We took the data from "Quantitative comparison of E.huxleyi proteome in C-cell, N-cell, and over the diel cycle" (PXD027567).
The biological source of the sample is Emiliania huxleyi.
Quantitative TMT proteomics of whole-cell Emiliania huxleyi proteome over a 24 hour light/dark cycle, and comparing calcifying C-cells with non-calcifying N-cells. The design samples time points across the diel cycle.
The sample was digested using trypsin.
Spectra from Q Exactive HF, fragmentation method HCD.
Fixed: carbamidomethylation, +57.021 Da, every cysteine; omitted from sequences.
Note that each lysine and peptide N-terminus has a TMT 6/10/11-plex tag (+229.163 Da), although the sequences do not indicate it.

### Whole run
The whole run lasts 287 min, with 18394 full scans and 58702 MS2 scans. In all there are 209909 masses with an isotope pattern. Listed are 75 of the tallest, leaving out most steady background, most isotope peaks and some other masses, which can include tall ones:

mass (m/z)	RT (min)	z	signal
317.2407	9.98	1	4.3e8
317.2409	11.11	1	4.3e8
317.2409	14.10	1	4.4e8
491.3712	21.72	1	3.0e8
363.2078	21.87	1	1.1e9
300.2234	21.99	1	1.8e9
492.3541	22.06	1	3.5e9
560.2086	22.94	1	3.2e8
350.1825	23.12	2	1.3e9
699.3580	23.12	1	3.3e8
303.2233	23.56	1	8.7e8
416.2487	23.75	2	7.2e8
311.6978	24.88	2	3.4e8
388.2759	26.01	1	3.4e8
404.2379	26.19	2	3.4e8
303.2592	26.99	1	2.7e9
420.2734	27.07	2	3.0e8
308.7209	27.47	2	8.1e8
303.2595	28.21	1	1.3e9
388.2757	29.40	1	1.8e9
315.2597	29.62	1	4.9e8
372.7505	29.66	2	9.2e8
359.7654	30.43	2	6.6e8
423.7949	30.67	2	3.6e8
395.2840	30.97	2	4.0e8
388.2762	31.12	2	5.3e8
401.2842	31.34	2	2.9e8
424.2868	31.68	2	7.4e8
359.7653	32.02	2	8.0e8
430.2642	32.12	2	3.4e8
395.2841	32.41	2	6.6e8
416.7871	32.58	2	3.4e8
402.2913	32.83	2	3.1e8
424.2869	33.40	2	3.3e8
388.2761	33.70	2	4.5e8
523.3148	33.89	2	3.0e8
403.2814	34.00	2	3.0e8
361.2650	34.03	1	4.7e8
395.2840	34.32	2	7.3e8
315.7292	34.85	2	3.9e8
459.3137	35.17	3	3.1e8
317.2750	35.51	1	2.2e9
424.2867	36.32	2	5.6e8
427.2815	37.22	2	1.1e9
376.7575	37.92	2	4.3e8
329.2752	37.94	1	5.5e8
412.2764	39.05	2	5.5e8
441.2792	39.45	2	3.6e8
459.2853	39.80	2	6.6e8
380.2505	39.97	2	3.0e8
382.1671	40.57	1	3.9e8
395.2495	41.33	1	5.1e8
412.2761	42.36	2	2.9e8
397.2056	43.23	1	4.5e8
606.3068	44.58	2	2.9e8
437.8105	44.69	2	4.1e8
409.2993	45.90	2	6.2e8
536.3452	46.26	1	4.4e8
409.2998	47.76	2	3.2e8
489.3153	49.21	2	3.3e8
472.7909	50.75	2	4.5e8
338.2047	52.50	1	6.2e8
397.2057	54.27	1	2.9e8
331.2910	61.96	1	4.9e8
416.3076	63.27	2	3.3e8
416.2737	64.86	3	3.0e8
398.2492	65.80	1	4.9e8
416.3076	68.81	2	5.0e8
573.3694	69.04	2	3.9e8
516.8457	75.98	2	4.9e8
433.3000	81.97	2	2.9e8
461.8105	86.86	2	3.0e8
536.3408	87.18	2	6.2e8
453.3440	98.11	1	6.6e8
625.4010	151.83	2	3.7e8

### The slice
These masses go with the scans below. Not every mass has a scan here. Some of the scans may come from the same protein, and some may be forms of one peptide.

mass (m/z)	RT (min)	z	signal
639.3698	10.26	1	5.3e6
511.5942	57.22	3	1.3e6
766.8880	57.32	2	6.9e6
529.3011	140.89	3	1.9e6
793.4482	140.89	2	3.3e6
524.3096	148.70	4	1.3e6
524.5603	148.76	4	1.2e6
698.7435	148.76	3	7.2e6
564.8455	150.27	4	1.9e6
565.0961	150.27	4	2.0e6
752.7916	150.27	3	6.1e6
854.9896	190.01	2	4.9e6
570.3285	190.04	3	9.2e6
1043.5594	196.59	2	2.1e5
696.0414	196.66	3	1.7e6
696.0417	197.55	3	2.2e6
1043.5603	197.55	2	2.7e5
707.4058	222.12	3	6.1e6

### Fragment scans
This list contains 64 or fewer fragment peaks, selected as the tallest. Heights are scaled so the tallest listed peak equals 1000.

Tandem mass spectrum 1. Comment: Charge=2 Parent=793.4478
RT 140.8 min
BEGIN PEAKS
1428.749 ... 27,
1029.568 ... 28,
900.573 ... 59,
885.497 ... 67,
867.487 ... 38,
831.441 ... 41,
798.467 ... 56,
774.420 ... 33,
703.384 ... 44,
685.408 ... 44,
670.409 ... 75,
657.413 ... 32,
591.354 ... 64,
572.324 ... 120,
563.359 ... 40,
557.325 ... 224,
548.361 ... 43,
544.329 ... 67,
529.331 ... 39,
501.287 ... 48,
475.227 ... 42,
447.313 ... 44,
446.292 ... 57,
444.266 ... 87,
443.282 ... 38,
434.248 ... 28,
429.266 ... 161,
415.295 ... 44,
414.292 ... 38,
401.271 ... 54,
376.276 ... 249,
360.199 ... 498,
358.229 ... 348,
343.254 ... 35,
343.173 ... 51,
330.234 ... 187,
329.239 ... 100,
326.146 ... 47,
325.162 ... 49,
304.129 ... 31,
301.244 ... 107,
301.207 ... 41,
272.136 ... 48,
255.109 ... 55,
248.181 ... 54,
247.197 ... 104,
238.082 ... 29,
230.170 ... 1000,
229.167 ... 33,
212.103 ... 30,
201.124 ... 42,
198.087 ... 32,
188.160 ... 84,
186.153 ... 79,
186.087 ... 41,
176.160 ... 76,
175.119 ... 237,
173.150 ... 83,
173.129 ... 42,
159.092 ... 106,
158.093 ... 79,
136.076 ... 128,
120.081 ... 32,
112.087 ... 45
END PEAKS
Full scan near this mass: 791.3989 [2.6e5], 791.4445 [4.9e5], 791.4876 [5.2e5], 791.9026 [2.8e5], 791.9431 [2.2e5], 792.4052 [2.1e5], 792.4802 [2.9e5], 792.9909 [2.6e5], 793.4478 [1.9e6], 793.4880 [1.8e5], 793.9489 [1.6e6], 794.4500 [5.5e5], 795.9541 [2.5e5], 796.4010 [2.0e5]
Best match: QAQLQSLLDANR 0.99
Protein: CRAL-TRIO domain-containing protein (EMIHUDRAFT_349824, R1EAZ3)
Interpreted peaks:
m/z 175.119: y1
m/z 360.199: y3
m/z 475.227: y4
m/z 1029.568: y9
m/z 358.229: b1
m/z 429.266: b2
m/z 557.325: b3
m/z 670.409: b4
m/z 798.467: b5
m/z 885.497: b6
m/z 158.093: y1-NH3
m/z 272.136: y2-NH3
m/z 343.173: y3-NH3
m/z 867.487: b6-H2O
m/z 330.234: a1
m/z 401.271: a2
m/z 529.331: a3
m/z 112.087: immonium R-NH3
m/z 230.170: whole tag

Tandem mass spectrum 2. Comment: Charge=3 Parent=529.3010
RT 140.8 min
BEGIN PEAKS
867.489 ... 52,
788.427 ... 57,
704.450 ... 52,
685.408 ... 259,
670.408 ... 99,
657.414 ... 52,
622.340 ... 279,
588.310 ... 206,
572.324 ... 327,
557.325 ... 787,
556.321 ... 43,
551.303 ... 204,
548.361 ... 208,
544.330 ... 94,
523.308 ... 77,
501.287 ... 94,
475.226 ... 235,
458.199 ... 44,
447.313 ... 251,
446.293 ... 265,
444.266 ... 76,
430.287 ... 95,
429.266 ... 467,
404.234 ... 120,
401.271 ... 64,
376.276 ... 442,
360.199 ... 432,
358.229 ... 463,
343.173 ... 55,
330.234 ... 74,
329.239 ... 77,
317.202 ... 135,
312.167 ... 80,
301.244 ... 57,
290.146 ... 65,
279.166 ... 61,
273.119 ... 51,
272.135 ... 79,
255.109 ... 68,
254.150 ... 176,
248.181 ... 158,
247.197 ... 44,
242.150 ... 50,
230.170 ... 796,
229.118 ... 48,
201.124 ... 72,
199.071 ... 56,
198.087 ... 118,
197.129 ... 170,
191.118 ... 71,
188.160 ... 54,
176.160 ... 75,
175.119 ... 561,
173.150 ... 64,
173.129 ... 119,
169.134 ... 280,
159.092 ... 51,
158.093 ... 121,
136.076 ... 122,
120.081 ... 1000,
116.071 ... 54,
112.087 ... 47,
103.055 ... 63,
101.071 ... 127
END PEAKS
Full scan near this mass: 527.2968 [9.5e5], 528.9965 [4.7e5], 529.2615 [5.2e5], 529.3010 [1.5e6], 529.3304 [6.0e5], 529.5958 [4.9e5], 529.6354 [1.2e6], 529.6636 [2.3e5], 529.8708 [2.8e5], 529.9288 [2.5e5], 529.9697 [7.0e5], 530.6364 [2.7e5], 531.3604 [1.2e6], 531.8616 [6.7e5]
Same neutral mass as scan 1, in a different charge state and at about the same time. The peaks in common include scan 1's b1, b2, b3, b4, y1, y3 and y4.
Best match: QAQLQSLLDANR 0.99
Protein: CRAL-TRIO domain-containing protein (EMIHUDRAFT_349824, R1EAZ3)
Interpreted peaks:
m/z 175.119: y1
m/z 360.199: y3
m/z 475.226: y4
m/z 588.310: y5
m/z 788.427: y7
m/z 358.229: b1
m/z 429.266: b2
m/z 557.325: b3
m/z 670.408: b4
m/z 158.093: y1-NH3
m/z 272.135: y2-NH3
m/z 343.173: y3-NH3
m/z 458.199: y4-NH3
m/z 867.489: b6-H2O
m/z 330.234: a1
m/z 401.271: a2
m/z 101.071: immonium Q
m/z 112.087: immonium R-NH3
m/z 230.170: whole tag

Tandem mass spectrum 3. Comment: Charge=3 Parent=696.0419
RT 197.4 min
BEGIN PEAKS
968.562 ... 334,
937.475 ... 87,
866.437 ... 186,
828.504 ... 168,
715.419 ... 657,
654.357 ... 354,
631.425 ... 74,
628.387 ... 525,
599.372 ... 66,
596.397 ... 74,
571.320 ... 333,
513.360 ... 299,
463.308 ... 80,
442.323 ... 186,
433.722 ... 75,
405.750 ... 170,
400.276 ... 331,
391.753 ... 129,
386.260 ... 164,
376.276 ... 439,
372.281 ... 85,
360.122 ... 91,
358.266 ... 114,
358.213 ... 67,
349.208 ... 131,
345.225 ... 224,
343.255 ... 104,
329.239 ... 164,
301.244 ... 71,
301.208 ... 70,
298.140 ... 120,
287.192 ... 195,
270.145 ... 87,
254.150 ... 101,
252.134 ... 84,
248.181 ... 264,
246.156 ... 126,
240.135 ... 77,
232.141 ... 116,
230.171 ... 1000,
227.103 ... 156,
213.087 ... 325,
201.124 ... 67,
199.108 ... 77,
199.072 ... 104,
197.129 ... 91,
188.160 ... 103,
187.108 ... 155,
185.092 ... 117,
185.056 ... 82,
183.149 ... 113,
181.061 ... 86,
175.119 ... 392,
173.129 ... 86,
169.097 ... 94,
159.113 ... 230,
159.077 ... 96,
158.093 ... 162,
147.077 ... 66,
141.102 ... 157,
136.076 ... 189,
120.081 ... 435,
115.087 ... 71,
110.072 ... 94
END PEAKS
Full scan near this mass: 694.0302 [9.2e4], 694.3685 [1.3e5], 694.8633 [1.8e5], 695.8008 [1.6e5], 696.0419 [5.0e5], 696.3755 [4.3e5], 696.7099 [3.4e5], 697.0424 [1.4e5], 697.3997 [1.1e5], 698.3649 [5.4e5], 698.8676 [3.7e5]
Best match: GLIDSLASVAPDM(ox)PEIGR 0.99
Protein: CRAL-TRIO domain-containing protein (EMIHUDRAFT_349824, R1EAZ3)
Interpreted peaks:
m/z 175.119: y1
m/z 232.141: y2
m/z 345.225: y3
m/z 571.320: y5
m/z 287.192: b1
m/z 400.276: b2
m/z 513.360: b3
m/z 628.387: b4
m/z 715.419: b5
m/z 828.504: b6
m/z 158.093: y1-NH3
m/z 654.357: y6-CH4SO
m/z 866.437: y8-CH4SO
m/z 937.475: y9-CH4SO
m/z 968.562: b8-H2O
m/z 372.281: a2
m/z 360.122: int. PDM(ox)
m/z 230.171: whole tag

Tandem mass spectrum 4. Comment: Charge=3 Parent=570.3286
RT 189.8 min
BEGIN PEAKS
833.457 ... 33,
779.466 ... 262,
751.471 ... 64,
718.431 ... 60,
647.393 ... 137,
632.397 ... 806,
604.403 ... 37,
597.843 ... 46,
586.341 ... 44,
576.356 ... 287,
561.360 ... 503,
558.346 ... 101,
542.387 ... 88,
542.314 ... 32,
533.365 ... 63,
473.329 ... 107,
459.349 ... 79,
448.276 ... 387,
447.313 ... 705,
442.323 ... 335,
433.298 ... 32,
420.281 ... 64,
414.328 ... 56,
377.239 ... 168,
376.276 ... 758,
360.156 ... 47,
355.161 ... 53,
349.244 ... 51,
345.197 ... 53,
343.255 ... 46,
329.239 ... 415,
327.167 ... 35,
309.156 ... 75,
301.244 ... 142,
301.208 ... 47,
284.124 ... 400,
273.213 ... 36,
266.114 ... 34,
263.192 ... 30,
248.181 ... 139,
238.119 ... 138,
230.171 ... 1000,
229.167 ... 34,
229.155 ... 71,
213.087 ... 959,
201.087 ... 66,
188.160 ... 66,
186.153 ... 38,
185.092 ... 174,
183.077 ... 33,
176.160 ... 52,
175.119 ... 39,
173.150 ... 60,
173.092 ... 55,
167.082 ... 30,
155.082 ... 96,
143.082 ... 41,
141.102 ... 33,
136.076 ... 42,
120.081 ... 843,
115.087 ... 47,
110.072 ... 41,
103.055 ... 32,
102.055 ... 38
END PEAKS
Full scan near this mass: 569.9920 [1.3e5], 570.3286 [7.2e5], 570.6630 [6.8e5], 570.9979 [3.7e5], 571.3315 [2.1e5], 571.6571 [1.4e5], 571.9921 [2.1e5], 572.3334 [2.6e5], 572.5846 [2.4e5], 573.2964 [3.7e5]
Best match: FALAFPDAAEAK 0.99
Protein: CRAL-TRIO domain-containing protein (EMIHUDRAFT_349824, R1EAZ3)
Interpreted peaks:
m/z 376.276: y1
m/z 447.313: y2
m/z 576.356: y3
m/z 647.393: y4
m/z 718.431: y5
m/z 833.457: y6
m/z 377.239: b1
m/z 448.276: b2
m/z 561.360: b3
m/z 632.397: b4
m/z 779.466: b5
m/z 558.346: y3-H2O
m/z 349.244: a1
m/z 420.281: a2
m/z 533.365: a3
m/z 604.403: a4
m/z 751.471: a5
m/z 115.087: int. AA-CO
m/z 143.082: int. AA
m/z 173.092: int. AE-CO
m/z 183.077: int. AE-H2O
m/z 185.092: int. PD-CO
m/z 201.087: int. AE
m/z 213.087: int. PD
m/z 284.124: int. PDA
m/z 355.161: int. PDAA
m/z 360.156: int. FPD
m/z 102.055: immonium E
m/z 120.081: immonium F
m/z 230.171: whole tag

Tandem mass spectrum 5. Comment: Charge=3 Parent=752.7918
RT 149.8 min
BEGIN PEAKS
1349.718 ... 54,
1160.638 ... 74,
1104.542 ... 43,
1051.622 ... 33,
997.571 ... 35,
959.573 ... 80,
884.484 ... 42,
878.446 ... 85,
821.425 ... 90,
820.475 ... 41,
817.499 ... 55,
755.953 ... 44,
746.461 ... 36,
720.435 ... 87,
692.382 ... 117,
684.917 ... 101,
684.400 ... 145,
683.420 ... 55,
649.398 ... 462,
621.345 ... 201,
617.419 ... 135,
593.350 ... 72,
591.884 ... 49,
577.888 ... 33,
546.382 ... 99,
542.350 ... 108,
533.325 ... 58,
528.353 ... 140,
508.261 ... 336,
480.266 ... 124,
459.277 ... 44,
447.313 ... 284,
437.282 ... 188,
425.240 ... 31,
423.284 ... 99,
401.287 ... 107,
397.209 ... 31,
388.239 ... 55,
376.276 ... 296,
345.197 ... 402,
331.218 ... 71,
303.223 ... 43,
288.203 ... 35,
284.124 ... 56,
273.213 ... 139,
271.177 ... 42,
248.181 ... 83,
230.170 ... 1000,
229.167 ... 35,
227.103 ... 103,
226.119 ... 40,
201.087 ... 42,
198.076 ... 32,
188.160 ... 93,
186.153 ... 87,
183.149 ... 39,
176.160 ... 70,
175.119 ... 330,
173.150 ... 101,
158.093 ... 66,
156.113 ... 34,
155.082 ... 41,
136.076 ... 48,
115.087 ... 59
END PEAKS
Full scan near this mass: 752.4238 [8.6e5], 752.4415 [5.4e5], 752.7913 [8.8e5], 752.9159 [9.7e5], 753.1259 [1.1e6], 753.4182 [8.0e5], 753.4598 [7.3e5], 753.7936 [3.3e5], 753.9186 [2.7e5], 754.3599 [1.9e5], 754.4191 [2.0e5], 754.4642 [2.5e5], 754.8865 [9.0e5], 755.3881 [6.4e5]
Best match: TGAGKPIVDAAAEAVAK 0.99
Protein: CRAL-TRIO domain-containing protein (EMIHUDRAFT_349824, R1EAZ3)
Interpreted peaks:
m/z 376.276: y1
m/z 447.313: y2
m/z 546.382: y3
m/z 617.419: y4
m/z 746.461: y5
m/z 817.499: y6
m/z 959.573: y8
m/z 331.218: b1
m/z 388.239: b2
m/z 459.277: b3
m/z 437.282: b5++
m/z 542.350: b7++
m/z 591.884: b8++
m/z 649.398: b9++
m/z 684.917: b10++
m/z 720.435: b11++
m/z 755.953: b12++
m/z 820.475: b13++
m/z 303.223: a1
m/z 425.240: int. PIVD
m/z 230.170: whole tag

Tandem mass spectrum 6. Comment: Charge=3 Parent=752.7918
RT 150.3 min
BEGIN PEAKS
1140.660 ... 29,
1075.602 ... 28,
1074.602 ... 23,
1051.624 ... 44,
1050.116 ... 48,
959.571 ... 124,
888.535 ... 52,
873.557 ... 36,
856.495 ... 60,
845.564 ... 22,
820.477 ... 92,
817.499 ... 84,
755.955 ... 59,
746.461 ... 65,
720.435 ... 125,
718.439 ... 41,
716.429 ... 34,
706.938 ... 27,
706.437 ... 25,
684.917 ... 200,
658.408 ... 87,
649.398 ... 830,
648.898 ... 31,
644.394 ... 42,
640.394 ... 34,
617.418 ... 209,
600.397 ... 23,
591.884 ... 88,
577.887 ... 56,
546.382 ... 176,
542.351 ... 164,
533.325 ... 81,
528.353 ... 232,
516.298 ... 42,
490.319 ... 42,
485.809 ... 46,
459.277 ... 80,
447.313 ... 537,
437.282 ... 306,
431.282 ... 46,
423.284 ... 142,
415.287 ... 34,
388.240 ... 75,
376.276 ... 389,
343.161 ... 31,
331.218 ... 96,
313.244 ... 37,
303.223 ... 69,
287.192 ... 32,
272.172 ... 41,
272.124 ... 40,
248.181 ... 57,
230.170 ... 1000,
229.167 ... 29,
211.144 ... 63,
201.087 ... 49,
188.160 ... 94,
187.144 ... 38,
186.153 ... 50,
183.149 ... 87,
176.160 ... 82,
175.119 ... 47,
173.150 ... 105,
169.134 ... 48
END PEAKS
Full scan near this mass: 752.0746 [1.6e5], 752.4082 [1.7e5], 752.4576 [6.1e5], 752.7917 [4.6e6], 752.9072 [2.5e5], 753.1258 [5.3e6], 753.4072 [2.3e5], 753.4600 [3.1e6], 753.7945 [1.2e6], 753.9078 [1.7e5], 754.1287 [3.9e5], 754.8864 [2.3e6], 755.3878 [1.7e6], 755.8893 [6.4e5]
Same precursor as scan 5. Shared peaks include scan 5's b13++, y1, y2, y3, y4, y5, y6 and y8.
Best match: TGAGKPIVDAAAEAVAK 0.99
Protein: CRAL-TRIO domain-containing protein (EMIHUDRAFT_349824, R1EAZ3)
Interpreted peaks:
m/z 376.276: y1
m/z 447.313: y2
m/z 546.382: y3
m/z 617.418: y4
m/z 746.461: y5
m/z 817.499: y6
m/z 888.535: y7
m/z 959.571: y8
m/z 1074.602: y9
m/z 331.218: b1
m/z 388.240: b2
m/z 459.277: b3
m/z 516.298: b4
m/z 873.557: b5
m/z 437.282: b5++
m/z 485.809: b6++
m/z 542.351: b7++
m/z 591.884: b8++
m/z 649.398: b9++
m/z 684.917: b10++
m/z 720.435: b11++
m/z 755.955: b12++
m/z 820.477: b13++
m/z 600.397: y4-NH3
m/z 640.394: b9-H2O++
m/z 303.223: a1
m/z 431.282: a3
m/z 845.564: a5
m/z 183.149: int. PI-CO
m/z 201.087: int. AE
m/z 211.144: int. PI
m/z 272.124: int. AAE
m/z 343.161: int. AAAE
m/z 415.287: int. GK
m/z 230.170: whole tag
m/z 1075.602: y9 M+1

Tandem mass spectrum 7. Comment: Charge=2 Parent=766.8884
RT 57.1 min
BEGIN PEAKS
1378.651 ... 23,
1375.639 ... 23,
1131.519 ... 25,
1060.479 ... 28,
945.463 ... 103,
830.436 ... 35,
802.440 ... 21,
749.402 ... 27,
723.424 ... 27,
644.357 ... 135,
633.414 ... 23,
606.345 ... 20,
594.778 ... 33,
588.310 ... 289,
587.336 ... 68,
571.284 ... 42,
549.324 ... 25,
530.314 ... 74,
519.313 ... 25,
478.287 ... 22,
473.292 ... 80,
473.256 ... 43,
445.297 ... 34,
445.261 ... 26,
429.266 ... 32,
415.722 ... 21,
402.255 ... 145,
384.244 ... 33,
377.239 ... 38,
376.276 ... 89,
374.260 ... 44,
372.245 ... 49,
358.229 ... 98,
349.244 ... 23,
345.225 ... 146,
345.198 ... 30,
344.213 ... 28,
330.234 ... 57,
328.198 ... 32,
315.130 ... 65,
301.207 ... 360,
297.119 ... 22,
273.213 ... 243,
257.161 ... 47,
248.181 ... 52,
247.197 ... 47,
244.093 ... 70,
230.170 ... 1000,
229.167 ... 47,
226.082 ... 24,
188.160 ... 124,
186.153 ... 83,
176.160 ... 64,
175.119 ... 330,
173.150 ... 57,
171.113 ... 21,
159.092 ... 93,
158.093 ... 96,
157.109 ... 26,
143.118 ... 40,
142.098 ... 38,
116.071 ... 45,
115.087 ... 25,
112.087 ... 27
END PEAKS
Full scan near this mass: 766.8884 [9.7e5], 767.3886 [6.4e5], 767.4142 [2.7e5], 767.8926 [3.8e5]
Best match: ATAGGGWDNEAVR 0.99
Protein: CRAL-TRIO domain-containing protein (EMIHUDRAFT_349824, R1EAZ3)
Interpreted peaks:
m/z 175.119: y1
m/z 345.225: y3
m/z 588.310: y5
m/z 1060.479: y10
m/z 1131.519: y11
m/z 301.207: b1
m/z 402.255: b2
m/z 473.292: b3
m/z 530.314: b4
m/z 587.336: b5
m/z 644.357: b6
m/z 830.436: b7
m/z 945.463: b8
m/z 157.109: y1-H2O
m/z 158.093: y1-NH3
m/z 257.161: y2-NH3
m/z 328.198: y3-NH3
m/z 571.284: y5-NH3
m/z 384.244: b2-H2O
m/z 273.213: a1
m/z 374.260: a2
m/z 445.297: a3
m/z 802.440: a7
m/z 143.118: int. AV-CO
m/z 171.113: int. AV
m/z 226.082: int. NE-H2O
m/z 244.093: int. NE
m/z 297.119: int. NEA-H2O
m/z 315.130: int. NEA
m/z 112.087: immonium R-NH3
m/z 159.092: immonium W
m/z 230.170: whole tag

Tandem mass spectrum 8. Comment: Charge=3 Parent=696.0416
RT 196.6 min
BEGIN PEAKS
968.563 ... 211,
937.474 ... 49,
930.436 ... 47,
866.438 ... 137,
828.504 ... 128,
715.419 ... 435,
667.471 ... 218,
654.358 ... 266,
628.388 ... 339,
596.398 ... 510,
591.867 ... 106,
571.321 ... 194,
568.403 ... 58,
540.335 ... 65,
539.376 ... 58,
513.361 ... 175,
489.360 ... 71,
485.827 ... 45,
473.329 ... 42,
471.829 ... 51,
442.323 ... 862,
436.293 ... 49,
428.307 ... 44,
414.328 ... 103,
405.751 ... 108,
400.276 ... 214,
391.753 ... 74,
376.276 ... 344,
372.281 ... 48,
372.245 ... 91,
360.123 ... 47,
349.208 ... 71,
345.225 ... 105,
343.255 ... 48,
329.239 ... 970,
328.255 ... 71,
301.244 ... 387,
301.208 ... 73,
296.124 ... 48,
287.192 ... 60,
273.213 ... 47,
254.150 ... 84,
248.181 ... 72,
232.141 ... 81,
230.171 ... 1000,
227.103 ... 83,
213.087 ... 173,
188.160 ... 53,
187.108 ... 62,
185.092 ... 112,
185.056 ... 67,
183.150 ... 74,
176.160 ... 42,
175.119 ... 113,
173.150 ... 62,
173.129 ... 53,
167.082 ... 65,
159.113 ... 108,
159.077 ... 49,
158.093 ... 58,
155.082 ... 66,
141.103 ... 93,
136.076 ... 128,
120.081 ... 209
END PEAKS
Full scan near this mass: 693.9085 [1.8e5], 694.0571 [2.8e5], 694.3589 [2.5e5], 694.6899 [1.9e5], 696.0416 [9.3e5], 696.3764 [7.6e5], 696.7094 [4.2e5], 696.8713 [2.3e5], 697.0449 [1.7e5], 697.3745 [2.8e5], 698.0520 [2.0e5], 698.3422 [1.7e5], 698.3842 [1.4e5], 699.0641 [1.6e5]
Same precursor as scan 3. Shared peaks include scan 3's b3, b4, b5, b6, y1, y2, y3 and y5.
Best match: GLIDSLASVAPDM(ox)PEIGR 0.99
Protein: CRAL-TRIO domain-containing protein (EMIHUDRAFT_349824, R1EAZ3)
Interpreted peaks:
m/z 175.119: y1
m/z 232.141: y2
m/z 345.225: y3
m/z 571.321: y5
m/z 930.436: y8
m/z 287.192: b1
m/z 400.276: b2
m/z 513.361: b3
m/z 628.388: b4
m/z 715.419: b5
m/z 828.504: b6
m/z 158.093: y1-NH3
m/z 654.358: y6-CH4SO
m/z 866.438: y8-CH4SO
m/z 937.474: y9-CH4SO
m/z 968.563: b8-H2O
m/z 372.281: a2
m/z 360.123: int. PDM(ox)
m/z 230.171: whole tag

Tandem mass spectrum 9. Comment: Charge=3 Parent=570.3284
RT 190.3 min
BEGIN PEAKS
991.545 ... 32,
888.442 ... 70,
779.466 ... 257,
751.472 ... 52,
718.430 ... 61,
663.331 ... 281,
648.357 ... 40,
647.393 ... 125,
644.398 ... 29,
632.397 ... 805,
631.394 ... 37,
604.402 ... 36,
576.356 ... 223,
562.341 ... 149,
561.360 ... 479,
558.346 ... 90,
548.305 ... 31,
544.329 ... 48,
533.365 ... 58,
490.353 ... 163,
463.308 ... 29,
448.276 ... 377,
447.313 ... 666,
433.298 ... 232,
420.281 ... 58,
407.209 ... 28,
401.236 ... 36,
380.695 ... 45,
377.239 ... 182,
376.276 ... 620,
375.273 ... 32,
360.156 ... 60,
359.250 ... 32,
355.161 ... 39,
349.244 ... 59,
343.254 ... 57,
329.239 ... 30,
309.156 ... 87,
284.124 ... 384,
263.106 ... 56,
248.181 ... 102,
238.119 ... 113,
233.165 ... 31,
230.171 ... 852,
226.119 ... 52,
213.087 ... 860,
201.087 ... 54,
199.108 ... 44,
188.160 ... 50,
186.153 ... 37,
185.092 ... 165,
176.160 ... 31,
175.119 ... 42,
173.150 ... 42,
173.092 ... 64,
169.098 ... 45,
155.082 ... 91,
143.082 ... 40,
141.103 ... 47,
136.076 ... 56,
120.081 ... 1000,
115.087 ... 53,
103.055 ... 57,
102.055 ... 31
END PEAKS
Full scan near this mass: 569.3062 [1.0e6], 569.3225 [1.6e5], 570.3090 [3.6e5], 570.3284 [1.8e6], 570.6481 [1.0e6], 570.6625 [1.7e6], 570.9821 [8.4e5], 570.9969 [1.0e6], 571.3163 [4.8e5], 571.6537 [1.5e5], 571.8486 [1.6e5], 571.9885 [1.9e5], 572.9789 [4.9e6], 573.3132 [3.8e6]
Same precursor as scan 4. The peaks in common include that scan's b3, b4, b5, y1, y2, y3, y4 and y5.
Best match: FALAFPDAAEAK 0.99
Protein: CRAL-TRIO domain-containing protein (EMIHUDRAFT_349824, R1EAZ3)
Interpreted peaks:
m/z 376.276: y1
m/z 447.313: y2
m/z 576.356: y3
m/z 647.393: y4
m/z 718.430: y5
m/z 377.239: b1
m/z 448.276: b2
m/z 561.360: b3
m/z 632.397: b4
m/z 779.466: b5
m/z 991.545: b7
m/z 359.250: y1-NH3
m/z 558.346: y3-H2O
m/z 349.244: a1
m/z 420.281: a2
m/z 533.365: a3
m/z 604.402: a4
m/z 751.472: a5
m/z 115.087: int. AA-CO
m/z 143.082: int. AA
m/z 173.092: int. AE-CO
m/z 185.092: int. PD-CO
m/z 201.087: int. AE
m/z 213.087: int. PD
m/z 284.124: int. PDA
m/z 355.161: int. PDAA
m/z 360.156: int. FPD
m/z 102.055: immonium E
m/z 120.081: immonium F
m/z 230.171: whole tag

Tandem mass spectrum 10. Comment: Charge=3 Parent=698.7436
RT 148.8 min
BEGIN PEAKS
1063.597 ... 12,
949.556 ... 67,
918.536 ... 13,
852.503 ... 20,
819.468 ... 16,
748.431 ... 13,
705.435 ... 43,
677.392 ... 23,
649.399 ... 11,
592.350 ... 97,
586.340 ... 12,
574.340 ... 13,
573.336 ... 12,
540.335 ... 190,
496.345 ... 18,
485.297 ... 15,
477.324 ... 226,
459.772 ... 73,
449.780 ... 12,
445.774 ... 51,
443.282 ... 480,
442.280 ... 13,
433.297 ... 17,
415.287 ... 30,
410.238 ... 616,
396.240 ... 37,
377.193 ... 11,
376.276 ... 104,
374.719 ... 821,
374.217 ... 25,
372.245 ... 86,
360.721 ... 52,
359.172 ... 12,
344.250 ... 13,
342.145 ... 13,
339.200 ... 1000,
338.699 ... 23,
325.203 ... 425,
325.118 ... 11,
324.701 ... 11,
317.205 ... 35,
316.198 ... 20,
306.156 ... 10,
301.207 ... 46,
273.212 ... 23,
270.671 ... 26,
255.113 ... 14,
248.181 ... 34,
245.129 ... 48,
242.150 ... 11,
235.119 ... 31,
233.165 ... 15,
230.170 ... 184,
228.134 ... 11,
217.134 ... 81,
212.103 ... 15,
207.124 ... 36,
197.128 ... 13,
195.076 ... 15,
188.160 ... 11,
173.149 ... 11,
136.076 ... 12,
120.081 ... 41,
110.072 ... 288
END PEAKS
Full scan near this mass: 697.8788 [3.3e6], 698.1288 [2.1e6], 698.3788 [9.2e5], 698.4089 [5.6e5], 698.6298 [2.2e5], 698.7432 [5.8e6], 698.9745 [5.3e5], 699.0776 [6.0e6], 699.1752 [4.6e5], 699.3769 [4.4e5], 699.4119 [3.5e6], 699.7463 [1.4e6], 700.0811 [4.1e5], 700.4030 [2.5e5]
Best match: AAAPHAAVINPFIDTK 0.99
Protein: CRAL-TRIO domain-containing protein (EMIHUDRAFT_349824, R1EAZ3)
Interpreted peaks:
m/z 376.276: y1
m/z 477.324: y2
m/z 592.350: y3
m/z 705.435: y4
m/z 852.503: y5
m/z 949.556: y6
m/z 1063.597: y7
m/z 301.207: b1
m/z 372.245: b2
m/z 443.282: b3
m/z 540.335: b4
m/z 677.392: b5
m/z 339.200: b5++
m/z 748.431: b6
m/z 374.719: b6++
m/z 819.468: b7
m/z 410.238: b7++
m/z 918.536: b8
m/z 459.772: b8++
m/z 573.336: b10++
m/z 574.340: y3-H2O
m/z 273.212: a1
m/z 344.250: a2
m/z 415.287: a3
m/z 649.399: a5
m/z 207.124: int. PH-CO
m/z 212.103: int. NP
m/z 217.134: int. PF-CO
m/z 228.134: int. IN
m/z 235.119: int. PH
m/z 242.150: int. AAV
m/z 245.129: int. PF
m/z 306.156: int. APH
m/z 359.172: int. NPF
m/z 377.193: int. AAPH
m/z 110.072: immonium H
m/z 120.081: immonium F
m/z 230.170: whole tag

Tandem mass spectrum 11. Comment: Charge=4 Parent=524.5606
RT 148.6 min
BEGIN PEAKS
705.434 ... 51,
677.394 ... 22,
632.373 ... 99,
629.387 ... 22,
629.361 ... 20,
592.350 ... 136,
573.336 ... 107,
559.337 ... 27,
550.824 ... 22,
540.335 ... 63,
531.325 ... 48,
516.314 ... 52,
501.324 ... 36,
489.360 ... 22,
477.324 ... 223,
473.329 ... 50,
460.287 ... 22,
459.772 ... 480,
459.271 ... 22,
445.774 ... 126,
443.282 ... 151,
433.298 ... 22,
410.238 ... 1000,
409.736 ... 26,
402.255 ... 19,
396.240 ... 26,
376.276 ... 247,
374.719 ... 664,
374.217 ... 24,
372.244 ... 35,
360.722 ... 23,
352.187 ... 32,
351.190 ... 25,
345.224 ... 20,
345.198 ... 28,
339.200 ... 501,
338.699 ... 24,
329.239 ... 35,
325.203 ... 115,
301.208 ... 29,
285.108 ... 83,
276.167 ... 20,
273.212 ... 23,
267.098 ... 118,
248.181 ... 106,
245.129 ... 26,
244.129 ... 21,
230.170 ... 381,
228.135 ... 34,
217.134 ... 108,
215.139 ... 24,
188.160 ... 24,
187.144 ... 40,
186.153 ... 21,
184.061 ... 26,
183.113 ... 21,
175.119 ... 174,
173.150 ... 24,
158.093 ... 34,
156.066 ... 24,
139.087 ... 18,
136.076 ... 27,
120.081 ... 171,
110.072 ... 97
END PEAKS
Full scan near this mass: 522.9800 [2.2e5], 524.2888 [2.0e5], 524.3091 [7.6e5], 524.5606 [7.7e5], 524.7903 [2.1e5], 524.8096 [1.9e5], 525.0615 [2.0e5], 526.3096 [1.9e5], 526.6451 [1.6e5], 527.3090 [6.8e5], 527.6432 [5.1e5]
Best match: AAAPHAAVINPFIDTK picked at isotope +1 0.99
Protein: CRAL-TRIO domain-containing protein (EMIHUDRAFT_349824, R1EAZ3)
Interpreted peaks:
m/z 376.276: y1
m/z 477.324: y2
m/z 592.350: y3
m/z 705.434: y4
m/z 301.208: b1
m/z 372.244: b2
m/z 443.282: b3
m/z 540.335: b4
m/z 677.394: b5
m/z 339.200: b5++
m/z 374.719: b6++
m/z 410.238: b7++
m/z 459.772: b8++
m/z 516.314: b9++
m/z 573.336: b10++
m/z 273.212: a1
m/z 217.134: int. PF-CO
m/z 228.135: int. IN
m/z 245.129: int. PF
m/z 110.072: immonium H
m/z 120.081: immonium F
m/z 230.170: whole tag

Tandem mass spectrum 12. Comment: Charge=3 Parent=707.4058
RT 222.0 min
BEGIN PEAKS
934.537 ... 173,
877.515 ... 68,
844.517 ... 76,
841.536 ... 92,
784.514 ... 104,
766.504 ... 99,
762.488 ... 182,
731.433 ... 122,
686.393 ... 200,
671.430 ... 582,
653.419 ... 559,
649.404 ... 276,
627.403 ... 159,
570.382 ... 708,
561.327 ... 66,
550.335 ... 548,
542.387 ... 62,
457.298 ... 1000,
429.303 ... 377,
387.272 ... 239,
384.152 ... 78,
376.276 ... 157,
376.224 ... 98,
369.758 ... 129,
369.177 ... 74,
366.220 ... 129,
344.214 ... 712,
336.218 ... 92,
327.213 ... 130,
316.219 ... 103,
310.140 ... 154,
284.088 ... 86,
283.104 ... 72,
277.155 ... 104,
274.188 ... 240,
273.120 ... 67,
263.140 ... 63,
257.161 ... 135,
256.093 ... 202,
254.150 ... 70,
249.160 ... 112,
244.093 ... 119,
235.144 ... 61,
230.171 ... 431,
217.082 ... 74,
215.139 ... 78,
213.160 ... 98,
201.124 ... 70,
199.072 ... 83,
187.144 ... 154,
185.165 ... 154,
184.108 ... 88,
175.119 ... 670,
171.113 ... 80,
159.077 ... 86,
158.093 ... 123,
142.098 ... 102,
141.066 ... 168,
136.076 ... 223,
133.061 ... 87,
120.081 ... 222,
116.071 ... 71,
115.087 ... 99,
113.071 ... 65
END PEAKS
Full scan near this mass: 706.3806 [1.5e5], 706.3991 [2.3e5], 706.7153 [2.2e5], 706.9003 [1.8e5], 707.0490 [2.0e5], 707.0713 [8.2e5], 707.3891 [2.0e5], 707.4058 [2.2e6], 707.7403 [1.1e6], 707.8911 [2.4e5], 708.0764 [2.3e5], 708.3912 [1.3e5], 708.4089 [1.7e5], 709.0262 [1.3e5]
Best match: NILTLGTDQGDLVYLVR picked at isotope +1 0.99
Protein: CRAL-TRIO domain-containing protein (EMIHUDRAFT_349824, R1EAZ3)
Interpreted peaks:
m/z 175.119: y1
m/z 274.188: y2
m/z 387.272: y3
m/z 550.335: y4
m/z 649.404: y5
m/z 762.488: y6
m/z 877.515: y7
m/z 934.537: y8
m/z 344.214: b1
m/z 457.298: b2
m/z 570.382: b3
m/z 671.430: b4
m/z 784.514: b5
m/z 841.536: b6
m/z 158.093: y1-NH3
m/z 257.161: y2-NH3
m/z 653.419: b4-H2O
m/z 766.504: b5-H2O
m/z 316.219: a1
m/z 429.303: a2
m/z 542.387: a3
m/z 141.066: int. GT-H2O
m/z 159.077: int. GT
m/z 171.113: int. LG
m/z 185.165: int. LV-CO
m/z 187.144: int. LT-CO
m/z 199.072: int. TD-H2O
m/z 213.160: int. LV
m/z 215.139: int. LT
m/z 217.082: int. TD
m/z 235.144: int. VY-CO
m/z 244.093: int. DQ
m/z 249.160: int. YL-CO
m/z 263.140: int. VY
m/z 277.155: int. YL
m/z 376.224: int. LVY
m/z 136.076: immonium Y
m/z 230.171: whole tag

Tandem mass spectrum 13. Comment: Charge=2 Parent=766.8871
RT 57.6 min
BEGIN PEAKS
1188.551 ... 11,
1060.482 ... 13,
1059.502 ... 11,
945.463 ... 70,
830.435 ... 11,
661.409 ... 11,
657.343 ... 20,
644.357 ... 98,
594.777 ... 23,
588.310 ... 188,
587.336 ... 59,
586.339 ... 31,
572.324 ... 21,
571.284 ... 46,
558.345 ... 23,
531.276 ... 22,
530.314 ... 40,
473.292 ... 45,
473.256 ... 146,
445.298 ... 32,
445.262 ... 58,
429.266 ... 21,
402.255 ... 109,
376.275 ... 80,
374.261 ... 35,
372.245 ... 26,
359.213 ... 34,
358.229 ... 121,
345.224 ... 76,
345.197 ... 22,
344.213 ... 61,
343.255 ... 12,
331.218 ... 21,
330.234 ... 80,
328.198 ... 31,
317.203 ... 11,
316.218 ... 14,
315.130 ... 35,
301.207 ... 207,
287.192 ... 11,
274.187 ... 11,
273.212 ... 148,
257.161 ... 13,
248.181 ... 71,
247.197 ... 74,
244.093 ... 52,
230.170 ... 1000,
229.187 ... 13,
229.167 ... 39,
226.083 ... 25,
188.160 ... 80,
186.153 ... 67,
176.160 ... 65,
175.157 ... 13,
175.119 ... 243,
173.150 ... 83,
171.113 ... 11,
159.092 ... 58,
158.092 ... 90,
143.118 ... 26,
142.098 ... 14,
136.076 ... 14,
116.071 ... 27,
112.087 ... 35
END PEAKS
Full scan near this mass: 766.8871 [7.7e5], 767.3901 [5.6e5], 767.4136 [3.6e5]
The same precursor as scan 7. The peaks in common include scan 7's b5, b6, b7, b8, y1, y3, y5 and y10.
Best match: ATAGGGWDNEAVR 0.99
Protein: CRAL-TRIO domain-containing protein (EMIHUDRAFT_349824, R1EAZ3)
Interpreted peaks:
m/z 175.119: y1
m/z 274.187: y2
m/z 345.224: y3
m/z 588.310: y5
m/z 1060.482: y10
m/z 301.207: b1
m/z 402.255: b2
m/z 473.292: b3
m/z 530.314: b4
m/z 587.336: b5
m/z 644.357: b6
m/z 830.435: b7
m/z 945.463: b8
m/z 1059.502: b9
m/z 1188.551: b10
m/z 158.092: y1-NH3
m/z 257.161: y2-NH3
m/z 328.198: y3-NH3
m/z 571.284: y5-NH3
m/z 273.212: a1
m/z 374.261: a2
m/z 445.298: a3
m/z 315.130: int. NEA
m/z 112.087: immonium R-NH3
m/z 159.092: immonium W
m/z 230.170: whole tag

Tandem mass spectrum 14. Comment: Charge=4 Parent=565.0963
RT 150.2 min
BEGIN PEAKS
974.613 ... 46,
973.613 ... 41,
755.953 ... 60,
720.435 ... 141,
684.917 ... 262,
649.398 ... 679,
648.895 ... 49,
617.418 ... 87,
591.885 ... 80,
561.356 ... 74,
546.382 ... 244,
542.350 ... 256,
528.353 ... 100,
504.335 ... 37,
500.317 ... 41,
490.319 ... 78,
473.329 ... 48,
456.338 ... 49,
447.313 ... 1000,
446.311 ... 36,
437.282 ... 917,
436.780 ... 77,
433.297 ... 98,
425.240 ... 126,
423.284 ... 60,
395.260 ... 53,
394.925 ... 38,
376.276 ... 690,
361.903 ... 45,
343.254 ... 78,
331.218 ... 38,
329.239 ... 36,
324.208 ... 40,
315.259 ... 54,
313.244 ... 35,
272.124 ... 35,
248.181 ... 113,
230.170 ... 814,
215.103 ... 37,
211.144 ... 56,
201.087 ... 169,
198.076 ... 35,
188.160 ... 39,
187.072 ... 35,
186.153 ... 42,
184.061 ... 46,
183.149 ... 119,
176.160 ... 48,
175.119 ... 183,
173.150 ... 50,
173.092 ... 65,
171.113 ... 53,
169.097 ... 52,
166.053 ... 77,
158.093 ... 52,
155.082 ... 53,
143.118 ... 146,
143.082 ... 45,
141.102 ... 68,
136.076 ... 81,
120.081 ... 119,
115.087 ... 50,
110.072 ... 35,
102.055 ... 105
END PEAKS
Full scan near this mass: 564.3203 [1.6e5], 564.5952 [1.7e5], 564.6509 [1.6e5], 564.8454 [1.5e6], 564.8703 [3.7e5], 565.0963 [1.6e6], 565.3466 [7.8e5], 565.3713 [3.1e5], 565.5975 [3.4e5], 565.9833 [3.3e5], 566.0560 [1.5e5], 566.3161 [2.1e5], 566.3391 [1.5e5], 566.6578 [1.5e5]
Best match: TGAGKPIVDAAAEAVAK picked at isotope +1 0.99
Protein: CRAL-TRIO domain-containing protein (EMIHUDRAFT_349824, R1EAZ3)
Interpreted peaks:
m/z 376.276: y1
m/z 447.313: y2
m/z 546.382: y3
m/z 617.418: y4
m/z 331.218: b1
m/z 437.282: b5++
m/z 542.350: b7++
m/z 591.885: b8++
m/z 649.398: b9++
m/z 684.917: b10++
m/z 720.435: b11++
m/z 755.953: b12++
m/z 115.087: int. AA-CO
m/z 143.082: int. AA
m/z 143.118: int. AV-CO
m/z 171.113: int. AV
m/z 173.092: int. AE-CO
m/z 183.149: int. PI-CO
m/z 187.072: int. DA
m/z 201.087: int. AE
m/z 211.144: int. PI
m/z 215.103: int. VD
m/z 272.124: int. AAE
m/z 425.240: int. PIVD
m/z 102.055: immonium E
m/z 230.170: whole tag

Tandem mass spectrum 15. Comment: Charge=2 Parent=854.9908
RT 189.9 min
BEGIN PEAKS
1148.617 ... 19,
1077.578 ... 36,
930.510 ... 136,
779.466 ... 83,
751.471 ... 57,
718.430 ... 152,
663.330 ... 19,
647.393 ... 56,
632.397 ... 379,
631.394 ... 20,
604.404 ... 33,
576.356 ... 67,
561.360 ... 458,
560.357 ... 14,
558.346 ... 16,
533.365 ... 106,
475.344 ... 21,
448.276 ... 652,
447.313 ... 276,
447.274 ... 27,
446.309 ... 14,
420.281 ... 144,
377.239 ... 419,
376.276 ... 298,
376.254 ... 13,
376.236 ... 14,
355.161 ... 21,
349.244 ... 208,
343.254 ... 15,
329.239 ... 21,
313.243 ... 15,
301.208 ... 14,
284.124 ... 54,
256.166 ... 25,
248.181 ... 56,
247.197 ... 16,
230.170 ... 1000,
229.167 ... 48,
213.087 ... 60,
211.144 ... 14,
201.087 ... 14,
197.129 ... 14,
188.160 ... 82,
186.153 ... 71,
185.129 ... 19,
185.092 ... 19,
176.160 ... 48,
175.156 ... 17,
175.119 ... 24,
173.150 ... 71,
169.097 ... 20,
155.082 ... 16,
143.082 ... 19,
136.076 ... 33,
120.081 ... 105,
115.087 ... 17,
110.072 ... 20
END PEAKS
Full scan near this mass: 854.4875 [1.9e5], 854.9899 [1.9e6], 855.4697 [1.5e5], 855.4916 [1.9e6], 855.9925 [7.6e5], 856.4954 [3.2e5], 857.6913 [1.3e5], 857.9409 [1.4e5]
The same neutral mass as scan 4, at another charge and at about the same time. Shared peaks include scan 4's b3, b4, b5, y1, y2, y3, y4 and y5.
Best match: FALAFPDAAEAK 0.99
Protein: CRAL-TRIO domain-containing protein (EMIHUDRAFT_349824, R1EAZ3)
Interpreted peaks:
m/z 376.276: y1
m/z 447.313: y2
m/z 576.356: y3
m/z 647.393: y4
m/z 718.430: y5
m/z 930.510: y7
m/z 1077.578: y8
m/z 1148.617: y9
m/z 377.239: b1
m/z 448.276: b2
m/z 561.360: b3
m/z 632.397: b4
m/z 779.466: b5
m/z 558.346: y3-H2O
m/z 349.244: a1
m/z 420.281: a2
m/z 533.365: a3
m/z 604.404: a4
m/z 751.471: a5
m/z 115.087: int. AA-CO
m/z 143.082: int. AA
m/z 185.092: int. PD-CO
m/z 185.129: int. AL
m/z 201.087: int. AE
m/z 213.087: int. PD
m/z 256.166: int. ALA
m/z 284.124: int. PDA
m/z 355.161: int. PDAA
m/z 120.081: immonium F
m/z 230.170: whole tag

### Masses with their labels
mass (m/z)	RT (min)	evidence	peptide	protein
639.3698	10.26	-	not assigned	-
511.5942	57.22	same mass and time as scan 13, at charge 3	ATAGGGWDNEAVR	CRAL-TRIO domain-containing protein (R1EAZ3)
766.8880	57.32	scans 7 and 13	ATAGGGWDNEAVR	CRAL-TRIO domain-containing protein (R1EAZ3)
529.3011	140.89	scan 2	QAQLQSLLDANR	CRAL-TRIO domain-containing protein (R1EAZ3)
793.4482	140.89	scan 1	QAQLQSLLDANR	CRAL-TRIO domain-containing protein (R1EAZ3)
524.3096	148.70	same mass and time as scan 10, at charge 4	AAAPHAAVINPFIDTK	CRAL-TRIO domain-containing protein (R1EAZ3)
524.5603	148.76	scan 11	AAAPHAAVINPFIDTK picked at isotope +1	CRAL-TRIO domain-containing protein (R1EAZ3)
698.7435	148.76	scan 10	AAAPHAAVINPFIDTK	CRAL-TRIO domain-containing protein (R1EAZ3)
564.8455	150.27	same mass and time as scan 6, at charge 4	TGAGKPIVDAAAEAVAK	CRAL-TRIO domain-containing protein (R1EAZ3)
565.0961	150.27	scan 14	TGAGKPIVDAAAEAVAK picked at isotope +1	CRAL-TRIO domain-containing protein (R1EAZ3)
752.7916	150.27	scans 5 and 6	TGAGKPIVDAAAEAVAK	CRAL-TRIO domain-containing protein (R1EAZ3)
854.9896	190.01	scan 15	FALAFPDAAEAK	CRAL-TRIO domain-containing protein (R1EAZ3)
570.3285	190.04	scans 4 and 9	FALAFPDAAEAK	CRAL-TRIO domain-containing protein (R1EAZ3)
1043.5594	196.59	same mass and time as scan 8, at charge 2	GLIDSLASVAPDM(ox)PEIGR	CRAL-TRIO domain-containing protein (R1EAZ3)
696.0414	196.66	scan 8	GLIDSLASVAPDM(ox)PEIGR	CRAL-TRIO domain-containing protein (R1EAZ3)
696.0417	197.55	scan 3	GLIDSLASVAPDM(ox)PEIGR	CRAL-TRIO domain-containing protein (R1EAZ3)
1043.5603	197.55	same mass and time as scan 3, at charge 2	GLIDSLASVAPDM(ox)PEIGR	CRAL-TRIO domain-containing protein (R1EAZ3)
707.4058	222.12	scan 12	NILTLGTDQGDLVYLVR picked at isotope +1	CRAL-TRIO domain-containing protein (R1EAZ3)

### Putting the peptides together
- Scans 1, 2, 3, 4, 5, 6, 7, 8, 9, 10, 11, 12, 13, 14 and 15: 7 peptides of CRAL-TRIO domain-containing protein (EMIHUDRAFT_349824, R1EAZ3). These scans cover residues 40-69, 72-83 and 94-156 of its 318 residues.